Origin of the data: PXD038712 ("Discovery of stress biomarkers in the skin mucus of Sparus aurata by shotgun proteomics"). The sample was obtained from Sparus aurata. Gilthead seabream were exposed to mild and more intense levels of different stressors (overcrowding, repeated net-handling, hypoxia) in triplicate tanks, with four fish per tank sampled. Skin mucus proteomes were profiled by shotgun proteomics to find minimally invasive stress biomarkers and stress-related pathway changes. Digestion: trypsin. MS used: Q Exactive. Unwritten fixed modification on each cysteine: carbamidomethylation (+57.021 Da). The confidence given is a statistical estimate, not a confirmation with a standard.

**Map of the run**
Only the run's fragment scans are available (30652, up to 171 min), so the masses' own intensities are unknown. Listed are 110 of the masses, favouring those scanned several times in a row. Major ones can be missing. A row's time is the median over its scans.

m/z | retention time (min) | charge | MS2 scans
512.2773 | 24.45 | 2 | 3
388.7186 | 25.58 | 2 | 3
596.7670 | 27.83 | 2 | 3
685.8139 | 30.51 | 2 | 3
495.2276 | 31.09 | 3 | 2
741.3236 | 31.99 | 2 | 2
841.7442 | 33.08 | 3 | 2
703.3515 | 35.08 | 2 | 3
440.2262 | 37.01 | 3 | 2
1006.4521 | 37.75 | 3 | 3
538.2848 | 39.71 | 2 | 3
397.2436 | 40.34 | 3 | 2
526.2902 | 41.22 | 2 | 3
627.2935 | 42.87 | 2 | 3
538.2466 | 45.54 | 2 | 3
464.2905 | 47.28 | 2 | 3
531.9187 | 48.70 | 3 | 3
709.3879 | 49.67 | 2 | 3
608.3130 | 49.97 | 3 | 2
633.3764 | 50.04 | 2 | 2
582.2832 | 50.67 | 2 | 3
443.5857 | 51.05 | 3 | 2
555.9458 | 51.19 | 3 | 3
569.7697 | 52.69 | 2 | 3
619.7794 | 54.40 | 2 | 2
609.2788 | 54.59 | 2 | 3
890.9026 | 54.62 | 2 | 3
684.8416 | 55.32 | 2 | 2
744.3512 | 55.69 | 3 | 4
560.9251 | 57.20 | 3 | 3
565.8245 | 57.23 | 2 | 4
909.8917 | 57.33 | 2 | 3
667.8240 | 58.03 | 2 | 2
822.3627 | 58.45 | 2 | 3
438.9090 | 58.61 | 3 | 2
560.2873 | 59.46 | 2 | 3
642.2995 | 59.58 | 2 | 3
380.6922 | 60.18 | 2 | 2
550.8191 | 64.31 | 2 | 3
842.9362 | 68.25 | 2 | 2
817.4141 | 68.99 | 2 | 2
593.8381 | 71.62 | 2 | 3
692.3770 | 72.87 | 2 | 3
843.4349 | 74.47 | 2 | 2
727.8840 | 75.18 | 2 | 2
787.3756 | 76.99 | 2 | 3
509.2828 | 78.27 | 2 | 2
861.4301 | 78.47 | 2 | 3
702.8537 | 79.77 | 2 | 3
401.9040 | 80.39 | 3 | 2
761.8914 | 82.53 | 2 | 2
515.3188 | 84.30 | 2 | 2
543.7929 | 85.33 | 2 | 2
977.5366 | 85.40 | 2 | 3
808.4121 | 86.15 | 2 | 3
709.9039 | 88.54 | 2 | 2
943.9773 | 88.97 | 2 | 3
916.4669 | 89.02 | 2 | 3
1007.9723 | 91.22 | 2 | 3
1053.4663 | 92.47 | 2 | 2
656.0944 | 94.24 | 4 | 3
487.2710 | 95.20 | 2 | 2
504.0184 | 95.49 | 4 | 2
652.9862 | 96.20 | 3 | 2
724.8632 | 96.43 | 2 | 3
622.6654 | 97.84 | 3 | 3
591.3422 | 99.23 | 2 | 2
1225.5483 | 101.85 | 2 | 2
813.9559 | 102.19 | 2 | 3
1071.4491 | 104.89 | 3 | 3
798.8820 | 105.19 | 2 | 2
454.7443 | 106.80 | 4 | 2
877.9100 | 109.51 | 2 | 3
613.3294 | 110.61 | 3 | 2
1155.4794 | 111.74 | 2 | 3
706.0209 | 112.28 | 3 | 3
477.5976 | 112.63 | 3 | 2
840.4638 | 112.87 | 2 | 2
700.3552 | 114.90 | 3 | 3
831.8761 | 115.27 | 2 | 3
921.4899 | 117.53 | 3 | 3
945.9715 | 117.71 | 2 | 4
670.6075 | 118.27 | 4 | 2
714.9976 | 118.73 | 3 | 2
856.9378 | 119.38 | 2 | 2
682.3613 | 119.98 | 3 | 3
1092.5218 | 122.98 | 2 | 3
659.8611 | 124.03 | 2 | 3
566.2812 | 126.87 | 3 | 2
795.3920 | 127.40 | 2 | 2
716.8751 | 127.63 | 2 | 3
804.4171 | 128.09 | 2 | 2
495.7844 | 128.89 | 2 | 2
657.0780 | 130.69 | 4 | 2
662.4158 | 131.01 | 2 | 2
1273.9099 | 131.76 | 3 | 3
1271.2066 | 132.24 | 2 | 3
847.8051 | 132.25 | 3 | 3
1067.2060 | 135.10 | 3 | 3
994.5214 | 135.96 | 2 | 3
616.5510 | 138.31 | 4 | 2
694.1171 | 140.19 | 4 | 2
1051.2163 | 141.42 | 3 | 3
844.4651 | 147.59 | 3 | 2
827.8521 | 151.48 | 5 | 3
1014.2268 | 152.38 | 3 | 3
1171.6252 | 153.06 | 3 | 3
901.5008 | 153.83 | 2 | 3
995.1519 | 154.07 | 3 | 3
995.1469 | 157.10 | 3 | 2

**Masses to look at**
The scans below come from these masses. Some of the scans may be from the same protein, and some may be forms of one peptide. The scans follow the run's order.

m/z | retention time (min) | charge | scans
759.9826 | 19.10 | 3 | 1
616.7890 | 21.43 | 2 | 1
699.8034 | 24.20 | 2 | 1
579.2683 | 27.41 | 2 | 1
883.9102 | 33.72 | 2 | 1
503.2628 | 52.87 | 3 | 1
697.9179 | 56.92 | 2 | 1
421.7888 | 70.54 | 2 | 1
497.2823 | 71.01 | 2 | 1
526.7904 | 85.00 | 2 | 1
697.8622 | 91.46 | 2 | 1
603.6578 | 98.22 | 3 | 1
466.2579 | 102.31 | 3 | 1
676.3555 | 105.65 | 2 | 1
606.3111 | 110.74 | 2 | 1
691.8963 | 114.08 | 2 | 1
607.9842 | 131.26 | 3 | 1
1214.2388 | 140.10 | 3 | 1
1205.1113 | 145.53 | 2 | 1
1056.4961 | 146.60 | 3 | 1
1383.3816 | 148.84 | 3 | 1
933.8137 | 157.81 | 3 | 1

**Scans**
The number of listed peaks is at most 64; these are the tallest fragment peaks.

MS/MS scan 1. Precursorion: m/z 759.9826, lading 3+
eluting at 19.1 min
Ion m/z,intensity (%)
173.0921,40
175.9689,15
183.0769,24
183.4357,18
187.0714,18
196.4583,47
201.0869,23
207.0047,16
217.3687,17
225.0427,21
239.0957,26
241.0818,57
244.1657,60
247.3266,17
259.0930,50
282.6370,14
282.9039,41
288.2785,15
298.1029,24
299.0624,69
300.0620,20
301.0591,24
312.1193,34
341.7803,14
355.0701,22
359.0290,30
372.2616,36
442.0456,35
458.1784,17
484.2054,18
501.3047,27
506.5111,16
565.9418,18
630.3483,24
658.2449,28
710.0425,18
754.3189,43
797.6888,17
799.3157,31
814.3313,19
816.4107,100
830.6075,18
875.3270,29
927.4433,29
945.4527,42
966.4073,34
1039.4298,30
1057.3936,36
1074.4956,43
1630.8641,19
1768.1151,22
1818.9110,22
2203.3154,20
Peptide: EAEEDKDEEEEEGEEEKPK
Chance of being right: 0.90
Matched peaks: y7 816.4107, y2 244.1657, internal EE-H2O 241.0818, internal EE 259.0930, y9 1074.4956, y8 945.4527, a2 173.0921, y3 372.2616, b9-H2O 1057.3936, b3-H2O 312.1193, b7-H2O 799.3157, y17++ 1039.4298, y8-H2O 927.4433, b11-H2O++ 658.2449, y4 501.3047, y5 630.3483, b2-H2O 183.0769, b2 201.0869, internal EG 187.0714

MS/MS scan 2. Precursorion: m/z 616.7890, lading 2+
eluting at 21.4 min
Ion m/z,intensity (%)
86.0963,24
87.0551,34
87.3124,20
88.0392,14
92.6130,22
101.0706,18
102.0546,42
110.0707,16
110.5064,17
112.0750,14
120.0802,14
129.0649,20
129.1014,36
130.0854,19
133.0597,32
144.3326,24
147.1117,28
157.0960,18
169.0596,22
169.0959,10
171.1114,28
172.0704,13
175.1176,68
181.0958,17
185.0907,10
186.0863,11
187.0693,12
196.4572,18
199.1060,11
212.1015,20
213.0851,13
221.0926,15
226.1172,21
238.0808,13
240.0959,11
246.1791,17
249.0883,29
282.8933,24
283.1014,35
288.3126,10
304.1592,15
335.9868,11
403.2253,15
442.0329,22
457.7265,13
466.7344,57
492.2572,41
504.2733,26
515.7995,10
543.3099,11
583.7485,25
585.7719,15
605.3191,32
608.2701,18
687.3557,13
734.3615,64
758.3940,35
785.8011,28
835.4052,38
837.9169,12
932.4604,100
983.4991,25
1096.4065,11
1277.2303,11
Peptide: EGNPTETTVER
Chance of being right: 0.99
Matched peaks: y8 932.4604, y1 175.1176, y6 734.3615, y8++ 466.7344, a1 102.0546, y7 835.4052, b3-H2O 283.1014, Imm-N 87.0551, y5 605.3191, y4 504.2733, b2-H2O 169.0596, precursor-NH3++ 608.2701, y3 403.2253, y2 304.1592, y8-H2O++ 457.7265, b2 187.0693

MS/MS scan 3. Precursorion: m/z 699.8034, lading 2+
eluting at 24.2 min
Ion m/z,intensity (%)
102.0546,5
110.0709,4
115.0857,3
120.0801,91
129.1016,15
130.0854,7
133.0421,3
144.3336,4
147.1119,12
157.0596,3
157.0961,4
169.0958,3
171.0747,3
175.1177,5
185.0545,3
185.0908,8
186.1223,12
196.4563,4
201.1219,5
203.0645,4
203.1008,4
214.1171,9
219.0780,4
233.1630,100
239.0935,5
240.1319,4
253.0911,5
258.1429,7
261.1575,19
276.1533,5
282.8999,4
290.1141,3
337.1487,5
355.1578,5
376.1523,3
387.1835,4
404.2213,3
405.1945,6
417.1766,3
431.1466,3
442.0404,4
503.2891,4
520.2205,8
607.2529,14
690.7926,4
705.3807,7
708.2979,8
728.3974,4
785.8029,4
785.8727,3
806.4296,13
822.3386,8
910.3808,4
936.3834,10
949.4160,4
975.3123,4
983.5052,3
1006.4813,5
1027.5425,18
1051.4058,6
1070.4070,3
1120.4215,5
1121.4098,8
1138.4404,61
Peptide: FISDNNTSDEEK
Chance of being right: 0.99
Matched peaks: a2 233.1630, Imm-F 120.0801, y10 1138.4404, b2 261.1575, y1-H2O 129.1016, y5 607.2529, y1 147.1119, y8 936.3834, y4 520.2205, y10-NH3 1121.4098, y7 822.3386, y6 708.2979, y1-NH3 130.0854, y2-H2O 258.1429, y9 1051.4058, y3 405.1945, y2 276.1533, y10-H2O 1120.4215, Imm-E 102.0546, internal IS 201.1219, y3-H2O 387.1835, precursor-H2O++ 690.7926, internal SD 203.0645, internal SD-H2O 185.0545, internal SDNN 431.1466

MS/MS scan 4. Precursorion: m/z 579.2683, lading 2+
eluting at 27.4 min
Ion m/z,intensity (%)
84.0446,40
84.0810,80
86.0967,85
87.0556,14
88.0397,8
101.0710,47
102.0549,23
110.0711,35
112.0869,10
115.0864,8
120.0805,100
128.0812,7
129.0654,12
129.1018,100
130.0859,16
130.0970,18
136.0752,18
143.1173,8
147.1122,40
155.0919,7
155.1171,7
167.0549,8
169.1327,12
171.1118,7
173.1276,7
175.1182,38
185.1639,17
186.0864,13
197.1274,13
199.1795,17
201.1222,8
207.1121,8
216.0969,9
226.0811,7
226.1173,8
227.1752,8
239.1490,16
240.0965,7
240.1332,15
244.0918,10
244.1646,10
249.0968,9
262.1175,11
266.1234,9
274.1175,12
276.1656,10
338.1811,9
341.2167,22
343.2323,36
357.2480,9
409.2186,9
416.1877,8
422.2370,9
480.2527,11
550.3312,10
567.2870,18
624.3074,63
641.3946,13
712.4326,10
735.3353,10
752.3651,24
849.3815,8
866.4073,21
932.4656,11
Peptide: GSFNQGSAAYR
Chance of being right: 0.99
Matched peaks: Imm-F 120.0805, y6 624.3074, Imm-Q 101.0710, Imm-Q-NH3 84.0446, y1 175.1182, y7 752.3651, y8 866.4073, Imm-Y 136.0752, y5 567.2870, Imm-N 87.0556, b3-H2O 274.1175, y4 480.2527, Imm-R-NH3 112.0869, y7-NH3 735.3353, internal GSA 216.0969, y2 338.1811, y3 409.2186, y8-NH3 849.3815

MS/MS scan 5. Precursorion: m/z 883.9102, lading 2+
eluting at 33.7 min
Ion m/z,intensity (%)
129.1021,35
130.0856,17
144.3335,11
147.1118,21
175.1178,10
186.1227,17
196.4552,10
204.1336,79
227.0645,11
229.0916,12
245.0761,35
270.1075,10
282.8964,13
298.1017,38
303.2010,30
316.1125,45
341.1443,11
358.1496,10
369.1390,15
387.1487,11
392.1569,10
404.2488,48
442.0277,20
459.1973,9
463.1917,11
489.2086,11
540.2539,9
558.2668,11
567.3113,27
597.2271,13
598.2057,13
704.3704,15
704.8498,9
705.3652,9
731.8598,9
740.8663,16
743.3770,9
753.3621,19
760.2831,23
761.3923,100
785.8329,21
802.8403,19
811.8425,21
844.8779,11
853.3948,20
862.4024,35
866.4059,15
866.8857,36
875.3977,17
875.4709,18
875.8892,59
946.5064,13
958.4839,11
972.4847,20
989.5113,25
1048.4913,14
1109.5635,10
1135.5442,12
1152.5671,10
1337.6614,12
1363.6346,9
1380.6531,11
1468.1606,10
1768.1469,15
Peptide: EDAANNYAR(+0.98)GHYTVGK
Chance of being right: 0.90
Matched peaks: y7 761.3923, y2 204.1336, y4 404.2488, b3 316.1125, b3-H2O 298.1017, y1-H2O 129.1021, b2 245.0761, y3 303.2010, y5 567.3113, y9 989.5113, b7-H2O 760.2831, y1 147.1118, y9-NH3 972.4847, y14-NH3++ 753.3621, precursor-NH3++ 875.3977, y2-H2O 186.1227, y1-NH3 130.0856, y6 704.3704, b4-H2O 369.1390, b6-NH3 598.2057, b6-H2O 597.2271, y10-NH3 1135.5442, internal NN 229.0916, internal ANNY 463.1917, b4 387.1487, b2-H2O 227.0645, y12 1380.6531, internal GHY 358.1496, y10 1152.5671, internal NNY 392.1569, internal GHYT 459.1973, y7-H2O 743.3770, y12-NH3 1363.6346

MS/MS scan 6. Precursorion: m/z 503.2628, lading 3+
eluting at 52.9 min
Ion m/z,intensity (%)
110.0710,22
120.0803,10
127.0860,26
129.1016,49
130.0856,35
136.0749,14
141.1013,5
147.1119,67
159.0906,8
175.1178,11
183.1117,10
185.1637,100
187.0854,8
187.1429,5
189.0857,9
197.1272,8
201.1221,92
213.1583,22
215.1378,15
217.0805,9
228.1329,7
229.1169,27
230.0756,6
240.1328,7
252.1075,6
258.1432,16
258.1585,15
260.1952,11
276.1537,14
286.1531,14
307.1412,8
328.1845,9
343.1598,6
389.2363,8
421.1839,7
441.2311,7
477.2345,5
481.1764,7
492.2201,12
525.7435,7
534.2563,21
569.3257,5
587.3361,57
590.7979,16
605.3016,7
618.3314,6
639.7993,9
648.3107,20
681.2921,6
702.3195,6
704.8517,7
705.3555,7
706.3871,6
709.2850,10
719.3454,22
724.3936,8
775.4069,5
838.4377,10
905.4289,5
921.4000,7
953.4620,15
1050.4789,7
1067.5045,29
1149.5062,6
Peptide: VLDINDNHPTLEK
Chance of being right: 0.99
Matched peaks: a2 185.1637, internal LD-CO 201.1221, y1 147.1119, y5 587.3361, y1-H2O 129.1016, y1-NH3 130.0856, y9 1067.5045, internal LD 229.1169, b2 213.1583, Imm-H 110.0710, y9++ 534.2563, y11++ 648.3107, y10++ 590.7979, y2-H2O 258.1432, internal TL 215.1378, y8 953.4620, y2 276.1537, y7 838.4377, b3 328.1845, y11-NH3++ 639.7993, y6 724.3936, y3 389.2363, internal TL-H2O 197.1272, y9-NH3++ 525.7435, y9-NH3 1050.4789, internal NDNH 481.1764, y12++ 13C 705.3555, internal IN 228.1329, y12++ 704.8517, internal PTLE 441.2311, internal ND 230.0756, internal NH 252.1075, y6-H2O 706.3871, internal DIN 343.1598, y5-H2O 569.3257, internal TL-CO 187.1429, y8++ 477.2345

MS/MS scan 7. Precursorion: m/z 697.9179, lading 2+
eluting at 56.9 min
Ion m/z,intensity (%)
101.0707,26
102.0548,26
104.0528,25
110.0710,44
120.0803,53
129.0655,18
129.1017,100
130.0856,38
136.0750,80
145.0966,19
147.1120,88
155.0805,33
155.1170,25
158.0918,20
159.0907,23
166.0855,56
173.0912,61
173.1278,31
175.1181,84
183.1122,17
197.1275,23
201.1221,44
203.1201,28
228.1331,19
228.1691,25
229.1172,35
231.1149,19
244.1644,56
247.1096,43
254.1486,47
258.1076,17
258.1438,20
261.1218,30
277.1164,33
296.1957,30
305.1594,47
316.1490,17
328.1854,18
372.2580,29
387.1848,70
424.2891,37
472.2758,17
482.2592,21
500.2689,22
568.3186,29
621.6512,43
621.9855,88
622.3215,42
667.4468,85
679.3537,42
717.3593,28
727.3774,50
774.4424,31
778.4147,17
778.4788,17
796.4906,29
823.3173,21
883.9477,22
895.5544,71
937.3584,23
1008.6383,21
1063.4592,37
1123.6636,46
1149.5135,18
Peptide: ATVDIVEPVVKPK
Chance of being right: 0.99
Matched peaks: y1-H2O 129.1017, y1 147.1120, y6 667.4468, y8 895.5544, b4 387.1848, b2 173.0912, y2 244.1644, b3-H2O 254.1486, y10 1123.6636, y1-NH3 130.0856, internal PVVK 424.2891, b2-H2O 155.0805, internal PVV 296.1957, y7 796.4906, y3 372.2580, Imm-E 102.0548, b5 500.2689, y9 1008.6383, b5-H2O 482.2592, a2 145.0966, internal VDI 328.1854, a5 472.2758, y7-H2O 778.4788, internal TVD 316.1490

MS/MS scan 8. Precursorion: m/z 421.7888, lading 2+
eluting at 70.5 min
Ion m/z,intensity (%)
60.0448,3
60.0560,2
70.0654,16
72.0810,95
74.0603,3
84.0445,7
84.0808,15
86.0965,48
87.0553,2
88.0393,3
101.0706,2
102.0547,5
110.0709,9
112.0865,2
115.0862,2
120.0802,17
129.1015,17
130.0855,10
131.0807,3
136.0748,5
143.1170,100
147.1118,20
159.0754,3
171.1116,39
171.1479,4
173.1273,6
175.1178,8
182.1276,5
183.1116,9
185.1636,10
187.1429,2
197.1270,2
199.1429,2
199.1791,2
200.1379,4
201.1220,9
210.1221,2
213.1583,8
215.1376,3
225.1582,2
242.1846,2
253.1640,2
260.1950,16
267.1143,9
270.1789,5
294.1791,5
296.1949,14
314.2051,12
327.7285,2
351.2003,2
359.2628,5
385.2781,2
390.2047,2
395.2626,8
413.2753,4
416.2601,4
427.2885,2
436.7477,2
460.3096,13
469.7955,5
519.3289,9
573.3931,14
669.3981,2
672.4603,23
Peptide: AVVLTVLK
Chance of being right: 0.99
Matched peaks: a2 143.1170, Imm-V 72.0810, Imm-L/I 86.0965, b2 171.1116, y6 672.4603, y1 147.1118, y1-H2O 129.1015, y2 260.1950, Imm-K-NH3 84.0808, y5 573.3931, internal VLT-H2O 296.1949, y4 460.3096, internal VLT 314.2051, internal VL-CO 185.1636, y1-NH3 130.0855, internal TV-H2O 183.1116, internal TV 201.1220, internal VL 213.1583, internal TV-CO 173.1273, b3 270.1789, y3 359.2628, internal VV-CO 171.1479, precursor-NH3++ 413.2753, Imm-T 74.0603, internal LT 215.1376, internal LT-H2O 197.1270, a3 242.1846, internal LT-CO 187.1429, internal LTVL 427.2885, internal VV 199.1429, y6-H2O++ 327.7285

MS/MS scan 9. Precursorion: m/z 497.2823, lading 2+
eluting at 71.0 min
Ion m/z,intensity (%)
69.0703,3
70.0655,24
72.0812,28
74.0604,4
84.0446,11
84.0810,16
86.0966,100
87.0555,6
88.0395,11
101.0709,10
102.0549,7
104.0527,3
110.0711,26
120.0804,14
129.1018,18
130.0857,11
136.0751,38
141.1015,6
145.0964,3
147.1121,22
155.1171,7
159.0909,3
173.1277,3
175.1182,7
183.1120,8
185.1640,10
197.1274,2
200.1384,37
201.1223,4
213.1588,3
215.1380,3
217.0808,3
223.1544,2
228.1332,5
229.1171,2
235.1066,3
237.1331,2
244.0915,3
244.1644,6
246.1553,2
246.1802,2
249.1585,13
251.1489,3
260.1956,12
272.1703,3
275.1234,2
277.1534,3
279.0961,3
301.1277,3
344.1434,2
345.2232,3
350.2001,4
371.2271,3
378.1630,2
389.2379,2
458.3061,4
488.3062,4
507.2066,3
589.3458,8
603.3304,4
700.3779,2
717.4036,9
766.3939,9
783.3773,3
Peptide: LYQMLVAR
Chance of being right: 0.99
Matched peaks: Imm-L/I 86.0966, Imm-Y 136.0751, Imm-V 72.0812, a2 249.1585, Imm-Q-NH3 84.0446, Imm-Q 101.0709, y6 717.4036, y5 589.3458, y1 175.1182, y4 458.3061, y3 345.2232, Imm-M 104.0527, b2 277.1534, y2 246.1553, y6-NH3 700.3779
Likely co-fragmented peptide: NIYDVELK/2 at m/z 497.27, with y1 147.1121, b2 228.1332, y2 260.1956, y3 389.2379, y4 488.3062, y5 603.3304, y6 766.3939

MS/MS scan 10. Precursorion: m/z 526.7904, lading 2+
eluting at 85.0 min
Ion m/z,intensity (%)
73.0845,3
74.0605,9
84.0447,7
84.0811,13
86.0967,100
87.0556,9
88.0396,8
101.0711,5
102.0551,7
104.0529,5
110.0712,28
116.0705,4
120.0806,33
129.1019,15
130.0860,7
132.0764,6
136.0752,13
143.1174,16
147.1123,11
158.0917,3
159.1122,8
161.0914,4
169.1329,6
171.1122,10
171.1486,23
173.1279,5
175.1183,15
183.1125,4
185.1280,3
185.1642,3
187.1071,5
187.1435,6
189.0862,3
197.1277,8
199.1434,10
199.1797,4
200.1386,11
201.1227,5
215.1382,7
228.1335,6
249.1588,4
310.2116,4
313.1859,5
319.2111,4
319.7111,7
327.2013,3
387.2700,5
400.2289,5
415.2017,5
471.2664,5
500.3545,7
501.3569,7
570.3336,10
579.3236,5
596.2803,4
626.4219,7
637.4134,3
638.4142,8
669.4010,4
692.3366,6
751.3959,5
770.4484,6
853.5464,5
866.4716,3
Peptide: VSSSLLSFGR
Chance of being right: 0.90
Matched peaks: Imm-L/I 86.0967, Imm-F 120.0806, y1 175.1183, a2 159.1122, y5 579.3236, b2 187.1071, y8 866.4716, y1-NH3 158.0917

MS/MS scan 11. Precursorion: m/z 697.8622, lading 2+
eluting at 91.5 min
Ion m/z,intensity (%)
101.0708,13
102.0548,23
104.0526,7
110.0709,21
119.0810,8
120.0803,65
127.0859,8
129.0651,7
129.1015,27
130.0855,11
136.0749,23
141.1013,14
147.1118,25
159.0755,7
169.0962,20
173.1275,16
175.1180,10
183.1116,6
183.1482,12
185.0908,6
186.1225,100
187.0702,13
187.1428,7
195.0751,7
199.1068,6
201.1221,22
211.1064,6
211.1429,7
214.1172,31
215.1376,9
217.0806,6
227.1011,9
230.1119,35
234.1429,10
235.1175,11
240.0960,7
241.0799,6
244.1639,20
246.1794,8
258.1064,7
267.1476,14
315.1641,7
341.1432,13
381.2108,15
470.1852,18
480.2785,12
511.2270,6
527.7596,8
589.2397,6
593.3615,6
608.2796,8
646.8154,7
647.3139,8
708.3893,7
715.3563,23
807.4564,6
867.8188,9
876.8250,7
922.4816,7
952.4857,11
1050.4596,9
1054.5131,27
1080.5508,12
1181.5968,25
Peptide: NVTGTDVDIVFSK
Chance of being right: 0.99
Matched peaks: a2 186.1225, Imm-F 120.0803, b2 214.1172, y1-H2O 129.1015, y1 147.1118, y11 1181.5968, y3 381.2108, y4 480.2785, y10 1080.5508, y1-NH3 130.0855, y2 234.1429, y6 708.3893, b3 315.1641, y8 922.4816, y7 807.4564, y5 593.3615

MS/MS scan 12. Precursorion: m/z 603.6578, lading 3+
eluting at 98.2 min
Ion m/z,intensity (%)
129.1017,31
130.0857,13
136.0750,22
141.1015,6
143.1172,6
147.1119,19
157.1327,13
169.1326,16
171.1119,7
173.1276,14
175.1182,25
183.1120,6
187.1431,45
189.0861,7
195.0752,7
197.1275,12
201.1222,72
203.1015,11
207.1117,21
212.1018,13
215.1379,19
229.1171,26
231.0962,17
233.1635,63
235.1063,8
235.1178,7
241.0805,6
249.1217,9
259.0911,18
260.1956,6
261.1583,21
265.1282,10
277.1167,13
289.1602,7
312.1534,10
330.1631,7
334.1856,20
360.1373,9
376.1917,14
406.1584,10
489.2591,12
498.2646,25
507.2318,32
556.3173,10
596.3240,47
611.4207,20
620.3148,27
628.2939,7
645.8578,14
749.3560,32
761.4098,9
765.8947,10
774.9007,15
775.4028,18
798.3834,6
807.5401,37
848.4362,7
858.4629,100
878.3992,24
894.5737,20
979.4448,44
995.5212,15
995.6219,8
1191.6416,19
Peptide: LFEEVPVHPSAVISER
Chance of being right: 0.99
Matched peaks: y8 858.4629, a2 233.1635, y11++ 596.3240, y1 175.1182, y9++ 498.2646, b2 261.1583, internal PVH 334.1856, y11 1191.6416, y14++ 13C 775.4028, y14++ 774.9007, y9 995.5212, y12++ 645.8578, y9-H2O++ 489.2591, internal ISE-H2O 312.1534, y14-H2O++ 765.8947, internal FEE 406.1584, y7 761.4098, internal ISE 330.1631, y15++ 848.4362

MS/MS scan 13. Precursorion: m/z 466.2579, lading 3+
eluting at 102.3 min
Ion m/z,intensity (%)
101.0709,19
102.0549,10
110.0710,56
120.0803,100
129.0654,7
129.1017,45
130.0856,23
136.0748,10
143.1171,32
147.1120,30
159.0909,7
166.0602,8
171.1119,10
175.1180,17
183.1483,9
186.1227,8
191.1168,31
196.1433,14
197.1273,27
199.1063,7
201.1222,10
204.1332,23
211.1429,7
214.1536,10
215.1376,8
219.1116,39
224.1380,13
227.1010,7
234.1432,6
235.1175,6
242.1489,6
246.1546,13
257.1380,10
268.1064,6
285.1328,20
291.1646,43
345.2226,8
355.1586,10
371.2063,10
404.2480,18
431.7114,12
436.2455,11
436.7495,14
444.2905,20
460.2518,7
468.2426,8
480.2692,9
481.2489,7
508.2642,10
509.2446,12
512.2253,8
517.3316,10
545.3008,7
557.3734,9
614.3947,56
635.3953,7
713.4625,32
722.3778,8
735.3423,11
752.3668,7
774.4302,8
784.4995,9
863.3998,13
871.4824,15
Peptide: QLFHPEQLISGK
Chance of being right: 0.99
Matched peaks: Imm-F 120.0803, Imm-H 110.0710, y1-H2O 129.1017, y3 291.1646, y1 147.1120, y2 204.1332, y1-NH3 130.0856, internal FH 285.1328, a1 101.0709, y4 404.2480, y8 871.4824, b7-NH3 863.3998, b2-H2O 224.1380, b4-NH3 509.2446, b7-H2O++ 431.7114, y8++ 436.2455, b6-NH3 735.3423, Imm-E 102.0549, internal PEQ 355.1586, internal FH-CO 257.1380, internal IS 201.1222, b3-H2O 371.2063, y5 517.3316, b4-H2O 508.2642, a2 214.1536, internal PEQL 468.2426, y2-H2O 186.1227, y7 774.4302, internal PE-CO 199.1063, precursor-H2O+++ 460.2518, b6 752.3668, internal PE 227.1010, internal HP 235.1175, b2 242.1489

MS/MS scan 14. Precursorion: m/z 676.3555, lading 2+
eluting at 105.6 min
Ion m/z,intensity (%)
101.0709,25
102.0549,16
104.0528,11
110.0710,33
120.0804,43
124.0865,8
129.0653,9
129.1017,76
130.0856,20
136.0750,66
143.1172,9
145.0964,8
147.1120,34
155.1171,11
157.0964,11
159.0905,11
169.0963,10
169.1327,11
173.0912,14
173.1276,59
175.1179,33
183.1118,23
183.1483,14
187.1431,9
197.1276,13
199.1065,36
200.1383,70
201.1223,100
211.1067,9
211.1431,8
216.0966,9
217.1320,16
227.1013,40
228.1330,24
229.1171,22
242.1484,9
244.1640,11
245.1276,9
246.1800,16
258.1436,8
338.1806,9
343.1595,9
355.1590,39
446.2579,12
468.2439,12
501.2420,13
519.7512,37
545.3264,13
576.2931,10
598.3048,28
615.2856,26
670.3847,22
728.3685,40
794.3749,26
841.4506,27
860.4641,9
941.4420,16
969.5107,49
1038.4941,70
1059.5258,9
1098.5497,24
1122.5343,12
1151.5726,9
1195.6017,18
Peptide: GVPEQILNYYR
Chance of being right: 0.99
Matched peaks: a2 129.1017, Imm-Y 136.0750, y7 969.5107, y5 728.3685, internal PEQ 355.1590, y1 175.1179, y9++ 598.3048, y6 841.4506, y4 615.2856, Imm-Q 101.0709, y8 1098.5497, y9 1195.6017, Imm-E 102.0549, y3 501.2420, internal PEQI 468.2439, b2 157.0964, y2 338.1806
Likely co-fragmented peptide: NLDM(+15.99)DSIVAEVK/2 at m/z 675.33, with y1 147.1120, b2 228.1330, y2 246.1800, b3 343.1595, y4 446.2579, y5 545.3264, y8 860.4641, y10 1122.5343

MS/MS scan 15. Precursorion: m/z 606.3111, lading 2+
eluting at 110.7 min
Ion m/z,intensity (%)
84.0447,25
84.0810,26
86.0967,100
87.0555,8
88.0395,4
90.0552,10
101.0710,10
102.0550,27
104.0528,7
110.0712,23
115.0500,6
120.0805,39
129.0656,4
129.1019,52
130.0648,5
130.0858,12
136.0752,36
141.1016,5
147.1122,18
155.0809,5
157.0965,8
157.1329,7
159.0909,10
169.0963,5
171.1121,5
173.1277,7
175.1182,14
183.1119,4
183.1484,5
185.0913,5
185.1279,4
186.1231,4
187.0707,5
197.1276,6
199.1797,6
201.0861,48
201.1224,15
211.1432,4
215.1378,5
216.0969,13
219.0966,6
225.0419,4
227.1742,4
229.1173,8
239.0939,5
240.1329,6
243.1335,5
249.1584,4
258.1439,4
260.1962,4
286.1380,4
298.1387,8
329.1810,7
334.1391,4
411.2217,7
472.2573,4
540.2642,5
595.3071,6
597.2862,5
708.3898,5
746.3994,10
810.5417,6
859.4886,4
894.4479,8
Peptide: SPLPAELEGVEA
Chance of being right: 0.99
Matched peaks: Imm-L/I 86.0967, y2-H2O 201.0861, Imm-E 102.0550, Imm-E-H2O 84.0447, y1 90.0552, internal PAE 298.1387, b9 894.4479, a2 157.0965, internal LPAE 411.2217, y2 219.0966, b6 595.3071, b7 708.3898, b2 185.0913, internal PAELE 540.2642, internal PAELEG 597.2862, internal EGV 286.1380

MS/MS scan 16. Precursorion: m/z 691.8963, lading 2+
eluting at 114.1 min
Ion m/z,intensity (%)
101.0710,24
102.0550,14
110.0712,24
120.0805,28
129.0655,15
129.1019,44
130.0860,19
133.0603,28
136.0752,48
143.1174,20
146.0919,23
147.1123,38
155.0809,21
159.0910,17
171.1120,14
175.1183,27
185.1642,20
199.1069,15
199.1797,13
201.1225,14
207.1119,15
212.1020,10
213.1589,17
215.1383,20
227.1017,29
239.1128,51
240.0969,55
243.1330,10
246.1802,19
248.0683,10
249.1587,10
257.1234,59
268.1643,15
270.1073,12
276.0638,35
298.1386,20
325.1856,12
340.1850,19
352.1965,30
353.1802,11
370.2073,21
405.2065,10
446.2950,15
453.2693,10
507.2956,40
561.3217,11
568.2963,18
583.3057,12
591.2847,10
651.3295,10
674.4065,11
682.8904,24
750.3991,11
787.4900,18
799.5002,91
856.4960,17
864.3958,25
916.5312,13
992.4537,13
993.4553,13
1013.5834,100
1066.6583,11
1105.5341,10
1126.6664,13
Peptide: QQLIMSPLIPSR
Chance of being right: 0.30
Matched peaks: y9 1013.5834, b2 257.1234, b2-NH3 240.0969, b2-H2O 239.1128, y9++ 507.2956, b3-H2O 352.1965, y1 175.1183, a1 101.0710, precursor-H2O++ 682.8904, b3 370.2073, y10 1126.6664, b3-NH3 353.1802
Likely co-fragmented peptide: DCLQSWWTER/2 at m/z 690.80, with b2 276.0638, y3 405.2065, y4 591.2847, y6 864.3958, y7 992.4537, y8 1105.5341

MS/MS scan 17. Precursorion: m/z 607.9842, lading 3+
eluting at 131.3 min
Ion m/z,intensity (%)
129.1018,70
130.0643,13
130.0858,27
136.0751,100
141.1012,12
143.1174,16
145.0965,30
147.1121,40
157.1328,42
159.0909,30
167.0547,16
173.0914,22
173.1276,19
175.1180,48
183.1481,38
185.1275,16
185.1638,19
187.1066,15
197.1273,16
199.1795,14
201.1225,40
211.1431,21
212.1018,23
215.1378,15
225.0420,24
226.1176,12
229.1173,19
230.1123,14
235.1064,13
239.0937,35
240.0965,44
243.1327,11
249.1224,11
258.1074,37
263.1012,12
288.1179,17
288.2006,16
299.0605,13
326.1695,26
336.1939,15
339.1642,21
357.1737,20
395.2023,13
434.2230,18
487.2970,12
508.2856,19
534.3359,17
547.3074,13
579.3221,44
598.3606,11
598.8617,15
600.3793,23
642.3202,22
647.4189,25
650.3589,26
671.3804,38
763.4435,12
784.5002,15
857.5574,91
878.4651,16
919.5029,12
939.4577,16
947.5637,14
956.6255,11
Peptide: NNKFETPLDLAALYGR
Chance of being right: 0.45
Runners-up: LSCDIGVISVQAALYGR - 0.40
Matched peaks, taking the likeliest candidate: Imm-Y 136.0751, y1 175.1180, y5 579.3221, y6 650.3589, y4 508.2856, y8 878.4651, y3 395.2023, y7 763.4435

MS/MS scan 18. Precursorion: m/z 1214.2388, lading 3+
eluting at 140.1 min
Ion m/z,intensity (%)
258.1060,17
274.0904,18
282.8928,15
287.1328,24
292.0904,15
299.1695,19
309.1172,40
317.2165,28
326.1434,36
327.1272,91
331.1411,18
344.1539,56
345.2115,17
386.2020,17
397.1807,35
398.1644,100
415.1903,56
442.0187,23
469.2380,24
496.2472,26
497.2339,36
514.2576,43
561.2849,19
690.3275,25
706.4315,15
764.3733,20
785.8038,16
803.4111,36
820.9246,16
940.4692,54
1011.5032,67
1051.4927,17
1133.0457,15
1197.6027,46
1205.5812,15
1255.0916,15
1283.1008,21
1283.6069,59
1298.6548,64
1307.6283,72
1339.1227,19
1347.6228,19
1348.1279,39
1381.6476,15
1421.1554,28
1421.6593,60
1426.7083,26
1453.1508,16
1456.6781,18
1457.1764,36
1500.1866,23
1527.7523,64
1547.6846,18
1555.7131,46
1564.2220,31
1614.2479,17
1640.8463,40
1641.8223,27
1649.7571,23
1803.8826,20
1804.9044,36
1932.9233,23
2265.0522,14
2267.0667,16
Peptide: QSQAVQSAFEGNEGFQEYLTQTSVAHLEEDAVK
Chance of being right: 0.99
Matched peaks: b4-NH3 398.1644, b3-NH3 327.1272, y9 1011.5032, y12 1298.6548, y14 1527.7523, y25++ 13C 1421.6593, y23++ 13C 1283.6069, b3 344.1539, b4 415.1903, y8 940.4692, y28-NH3++ 1555.7131, y11 1197.6027, b5 514.2576, y15 1640.8463, y24++ 13C 1348.1279, b5-NH3 497.2339, b3-H2O 326.1434, y7 803.4111, y26++ 13C 1457.1764, b4-H2O 397.1807, y28++ 1564.2220, y25++ 1421.1554, y3 317.2165, b5-H2O 496.2472, y13 1426.7083, y6 690.3275, internal SQA 287.1328, y17 1932.9233, y27++ 1500.1866, y23++ 1283.1008, y16 1803.8826, y14++ 764.3733, y24-NH3++ 1339.1227, y24++ 1347.6228, y5 561.2849, internal QAV 299.1695, y26++ 1456.6781, internal QE 258.1060, internal SQAV 386.2020, y15++ 820.9246, y20++ 1133.0457

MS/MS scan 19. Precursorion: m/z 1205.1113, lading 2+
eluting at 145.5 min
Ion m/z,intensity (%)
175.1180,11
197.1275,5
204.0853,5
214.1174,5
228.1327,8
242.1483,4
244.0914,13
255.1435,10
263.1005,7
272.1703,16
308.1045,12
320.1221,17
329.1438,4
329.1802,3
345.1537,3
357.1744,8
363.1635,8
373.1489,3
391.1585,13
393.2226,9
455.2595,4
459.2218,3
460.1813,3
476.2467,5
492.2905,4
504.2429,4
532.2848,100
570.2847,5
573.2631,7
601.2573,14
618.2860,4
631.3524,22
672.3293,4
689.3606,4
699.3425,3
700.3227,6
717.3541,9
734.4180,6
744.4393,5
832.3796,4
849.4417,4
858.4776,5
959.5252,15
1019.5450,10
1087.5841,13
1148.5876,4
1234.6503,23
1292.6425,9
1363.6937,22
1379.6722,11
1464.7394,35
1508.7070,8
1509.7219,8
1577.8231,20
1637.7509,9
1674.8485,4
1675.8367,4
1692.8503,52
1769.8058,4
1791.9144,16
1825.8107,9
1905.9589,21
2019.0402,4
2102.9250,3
Peptide: FDGALNVDLTEFQTNLVPYPR
Chance of being right: 0.99
Matched peaks: y4 532.2848, y14 1692.8503, y12 1464.7394, y10 1234.6503, y5 631.3524, y11 1363.6937, y16 1905.9589, y13 1577.8231, b3 320.1221, y15 1791.9144, y2 272.1703, y8 959.5252, b6-NH3 601.2573, y9 1087.5841, internal DGA 244.0914, b4 391.1585, y1 175.1180, y2-NH3 255.1435, b7 717.3541, internal DGAL 357.1744, internal LN 228.1327, a4 363.1635, b2 263.1005, b7-NH3 700.3227, a5 476.2467, internal VP 197.1275, y6 744.4393, y7 858.4776, internal NV 214.1174, y14-NH3 1675.8367, b5 504.2429, b8 832.3796, y17 2019.0402, b6 618.2860, a7 689.3606, y14-H2O 1674.8485, internal NVD 329.1438, internal GAL 242.1483, b4-H2O 373.1489, internal TNL 329.1802, b7-H2O 699.3425
Likely co-fragmented peptide: FCFEGMEESGSEGLDELVFAR/2 at m/z 1205.02, with b2 308.1045, y3 393.2226, y4 492.2905, y6 734.4180, y7 849.4417, y9 1019.5450, y10 1148.5876, y12 1292.6425, y13 1379.6722, y14 1508.7070, y15 1637.7509, y17 1825.8107

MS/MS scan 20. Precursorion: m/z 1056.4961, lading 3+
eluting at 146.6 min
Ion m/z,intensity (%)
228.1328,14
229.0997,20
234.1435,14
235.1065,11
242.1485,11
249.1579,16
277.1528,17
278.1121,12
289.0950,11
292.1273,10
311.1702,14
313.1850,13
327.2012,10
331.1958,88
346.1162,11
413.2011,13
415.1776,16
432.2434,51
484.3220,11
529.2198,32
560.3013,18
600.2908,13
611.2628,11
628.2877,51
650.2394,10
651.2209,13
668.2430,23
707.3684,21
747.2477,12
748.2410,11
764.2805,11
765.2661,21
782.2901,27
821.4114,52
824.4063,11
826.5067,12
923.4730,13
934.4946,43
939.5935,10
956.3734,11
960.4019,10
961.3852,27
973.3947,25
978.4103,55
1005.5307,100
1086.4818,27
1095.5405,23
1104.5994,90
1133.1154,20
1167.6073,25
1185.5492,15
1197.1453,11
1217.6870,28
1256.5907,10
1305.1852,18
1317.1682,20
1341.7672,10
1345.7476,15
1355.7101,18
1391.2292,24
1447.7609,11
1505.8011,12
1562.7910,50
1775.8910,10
Peptide: TDSSNYNPVPMWNVGCQIVALNFQTPSK
Chance of being right: 0.90
Matched peaks: y9 1005.5307, y10 1104.5994, y3 331.1958, b9 978.4103, y7 821.4114, internal PMWNV 628.2877, y4 432.2434, y14 1562.7910, y8 934.4946, internal PMWN 529.2198, y11 1217.6870, b9-NH3 961.3852, b7 782.2901, b6 668.2430, y19++ 1095.5405, y6 707.3684, b7-NH3 765.2661, internal PM 229.0997, y5 560.3013, internal PMW 415.1776, y12 1345.7476, y2 234.1435, internal NPV 311.1702, internal LN 228.1328, b6-NH3 651.2209, y3-H2O 313.1850, internal NY 278.1121, internal QI 242.1485, b7-H2O 764.2805, internal CQ 289.0950, internal GCQ 346.1162, b6-H2O 650.2394, y16 1775.8910, b9-H2O 960.4019

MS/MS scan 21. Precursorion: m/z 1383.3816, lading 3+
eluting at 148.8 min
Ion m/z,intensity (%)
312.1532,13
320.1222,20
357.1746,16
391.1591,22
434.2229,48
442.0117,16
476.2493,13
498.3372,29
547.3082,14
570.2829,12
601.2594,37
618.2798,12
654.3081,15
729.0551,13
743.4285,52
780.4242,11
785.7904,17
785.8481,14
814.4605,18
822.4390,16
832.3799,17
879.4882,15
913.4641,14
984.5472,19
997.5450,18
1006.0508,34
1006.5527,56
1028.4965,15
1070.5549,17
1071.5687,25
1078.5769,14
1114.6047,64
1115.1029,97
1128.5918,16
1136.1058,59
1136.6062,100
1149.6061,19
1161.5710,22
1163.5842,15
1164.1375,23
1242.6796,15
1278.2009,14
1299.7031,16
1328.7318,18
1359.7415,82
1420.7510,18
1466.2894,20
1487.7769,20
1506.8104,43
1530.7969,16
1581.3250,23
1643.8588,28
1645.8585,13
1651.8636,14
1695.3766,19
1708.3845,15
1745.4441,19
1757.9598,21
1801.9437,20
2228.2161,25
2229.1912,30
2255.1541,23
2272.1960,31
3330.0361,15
Compared with scan 19, the neutral mass is about 1738.91 Da heavier. The peaks in common include scan 19's b3, b4, b6 and b8.
Peptide: FDGALNVDLTEFQTN(+0.98)LVPYPRIHFPLATYAPVISAEK
Chance of being right: 0.55
Runners-up: FDGALNVDLTEFQTNLVPYPRIHFPLATYAPVISAEK selected as M+1 - 0.20; FDGALNVDLTEFQ(+0.98)TNLVPYPRIHFPLATYAPVISAEK - 0.15
Matched peaks, taking the likeliest candidate: y13 1359.7415, y7 743.4285, y4 434.2229, y14 1506.8104, b6-NH3 601.2594, y15 1643.8588, b4 391.1591, b3 320.1222, y11 1149.6061, y8 814.4605, b8 832.3799, y15++ 822.4390, internal DGAL 357.1746, b10-H2O 1028.4965, y5 547.3082, y10 1078.5769, b6 618.2798

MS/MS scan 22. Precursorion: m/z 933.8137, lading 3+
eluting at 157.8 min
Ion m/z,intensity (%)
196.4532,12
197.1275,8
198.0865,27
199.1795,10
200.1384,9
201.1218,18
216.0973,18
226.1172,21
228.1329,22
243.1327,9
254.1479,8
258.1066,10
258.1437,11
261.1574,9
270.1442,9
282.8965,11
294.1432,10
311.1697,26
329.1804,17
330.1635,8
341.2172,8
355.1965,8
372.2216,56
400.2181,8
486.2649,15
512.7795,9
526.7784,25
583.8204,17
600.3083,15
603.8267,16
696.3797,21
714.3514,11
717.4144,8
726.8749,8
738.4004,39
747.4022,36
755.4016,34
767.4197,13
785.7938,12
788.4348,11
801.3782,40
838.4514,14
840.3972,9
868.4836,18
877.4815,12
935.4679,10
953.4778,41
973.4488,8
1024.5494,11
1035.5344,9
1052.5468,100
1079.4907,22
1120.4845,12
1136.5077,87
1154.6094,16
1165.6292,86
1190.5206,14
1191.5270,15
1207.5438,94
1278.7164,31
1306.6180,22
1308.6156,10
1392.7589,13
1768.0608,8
Peptide: LFGQHIAADVILNTVAGFMSNNNPQK
Chance of being right: 0.99
Matched peaks: b10 1052.5468, y11 1207.5438, y10 1136.5077, b11 1165.6292, y3 372.2216, b9 953.4778, y7 801.3782, b14-H2O++ 738.4004, b14++ 747.4022, b12 1278.7164, internal NT-H2O 198.0865, internal LNT-H2O 311.1697, b10++ 526.7784, y12 1306.6180, y9 1079.4907, internal LN 228.1329, internal PQ 226.1172, b6 696.3797, internal TV 201.1218, internal NT 216.0973, internal LNT 329.1804, y4 486.2649, y5 600.3083, y11-NH3 13C 1191.5270, y11-NH3 1190.5206, b8 838.4514, b7 767.4197, b13 1392.7589, y2-NH3 258.1437, b15-NH3++ 788.4348, a10 1024.5494, y6 714.3514, b9-H2O 935.4679, internal AAD 258.1066, b2 261.1574, internal LN-CO 200.1384, y3-NH3 355.1965, internal ILN 341.2172

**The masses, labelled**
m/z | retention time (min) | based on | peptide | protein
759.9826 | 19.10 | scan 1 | EAEEDKDEEEEEGEEEKPK | SRRT
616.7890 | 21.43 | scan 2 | EGNPTETTVER | SRRT
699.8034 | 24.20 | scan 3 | FISDNNTSDEEK | Uncharacterized LOC115591284 (A0A671UTC1)
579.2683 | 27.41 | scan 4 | GSFNQGSAAYR | Uncharacterized LOC115591284 (A0A671UTC1)
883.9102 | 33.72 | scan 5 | EDAANNYAR(+0.98)GHYTVGK | Tubulin alpha chain (A0A671YW87)
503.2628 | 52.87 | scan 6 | VLDINDNHPTLEK | Uncharacterized LOC115591284 (A0A671UTC1)
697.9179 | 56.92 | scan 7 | ATVDIVEPVVKPK | Uncharacterized LOC115591284 (A0A671UTC1)
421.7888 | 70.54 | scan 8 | AVVLTVLK | OSGEP
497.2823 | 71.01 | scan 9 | LYQMLVAR | Calpain 1, (mu/I) large subunit b (A0A671V3P2)
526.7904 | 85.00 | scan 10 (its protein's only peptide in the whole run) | VSSSLLSFGR | TBC1D5 (rests on one peptide)
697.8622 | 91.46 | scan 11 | NVTGTDVDIVFSK | TPPP3
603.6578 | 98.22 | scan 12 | LFEEVPVHPSAVISER | EIF2B3
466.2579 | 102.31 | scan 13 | QLFHPEQLISGK | a variant or close relative of Tubulin alpha chain (A0A671YW87)
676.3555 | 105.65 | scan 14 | GVPEQILNYYR | DOCK5
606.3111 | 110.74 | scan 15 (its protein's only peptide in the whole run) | SPLPAELEGVEA | znf706 (rests on one peptide)
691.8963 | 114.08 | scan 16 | QQLIMSPLIPSR (only a guess) | a variant or close relative of DOCK5, if the peptide is right
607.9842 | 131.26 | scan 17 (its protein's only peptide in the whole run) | NNKFETPLDLAALYGR (only a guess) | ANKS1A, if the peptide is right (rests on one peptide)
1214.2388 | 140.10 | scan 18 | QSQAVQSAFEGNEGFQEYLTQTSVAHLEEDAVK | Uncharacterized LOC115591284 (A0A671UTC1)
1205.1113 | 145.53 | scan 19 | FDGALNVDLTEFQTNLVPYPR | Tubulin alpha chain (A0A671YW87)
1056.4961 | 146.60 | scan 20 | TDSSNYNPVPMWNVGCQIVALNFQTPSK | PLCD1
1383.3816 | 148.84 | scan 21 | FDGALNVDLTEFQTN(+0.98)LVPYPRIHFPLATYAPVISAEK (uncertain) | Tubulin alpha chain (A0A671YW87)
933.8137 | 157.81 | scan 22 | LFGQHIAADVILNTVAGFMSNNNPQK | Torsin family 1 (A0A671WC10)

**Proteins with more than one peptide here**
- Scans 1 and 2: 2 peptides of Serrate RNA effector molecule homolog (Arabidopsis) (SRRT, A0A671W934). These scans cover residues 407-425 and 622-632 of its 895 residues.
- Scans 3, 4, 6, 7 and 18: 5 peptides of Uncharacterized LOC115591284 (LOC115591284, A0A671UTC1). These scans cover residues 247-259, 866-876, 980-992, 1500-1532 and 1956-1967 of its 2029 residues.
- Scans 5, 13, 19 and 21: 4 peptides of Tubulin alpha chain (LOC115577038, A0A671YW87) or of its close relatives.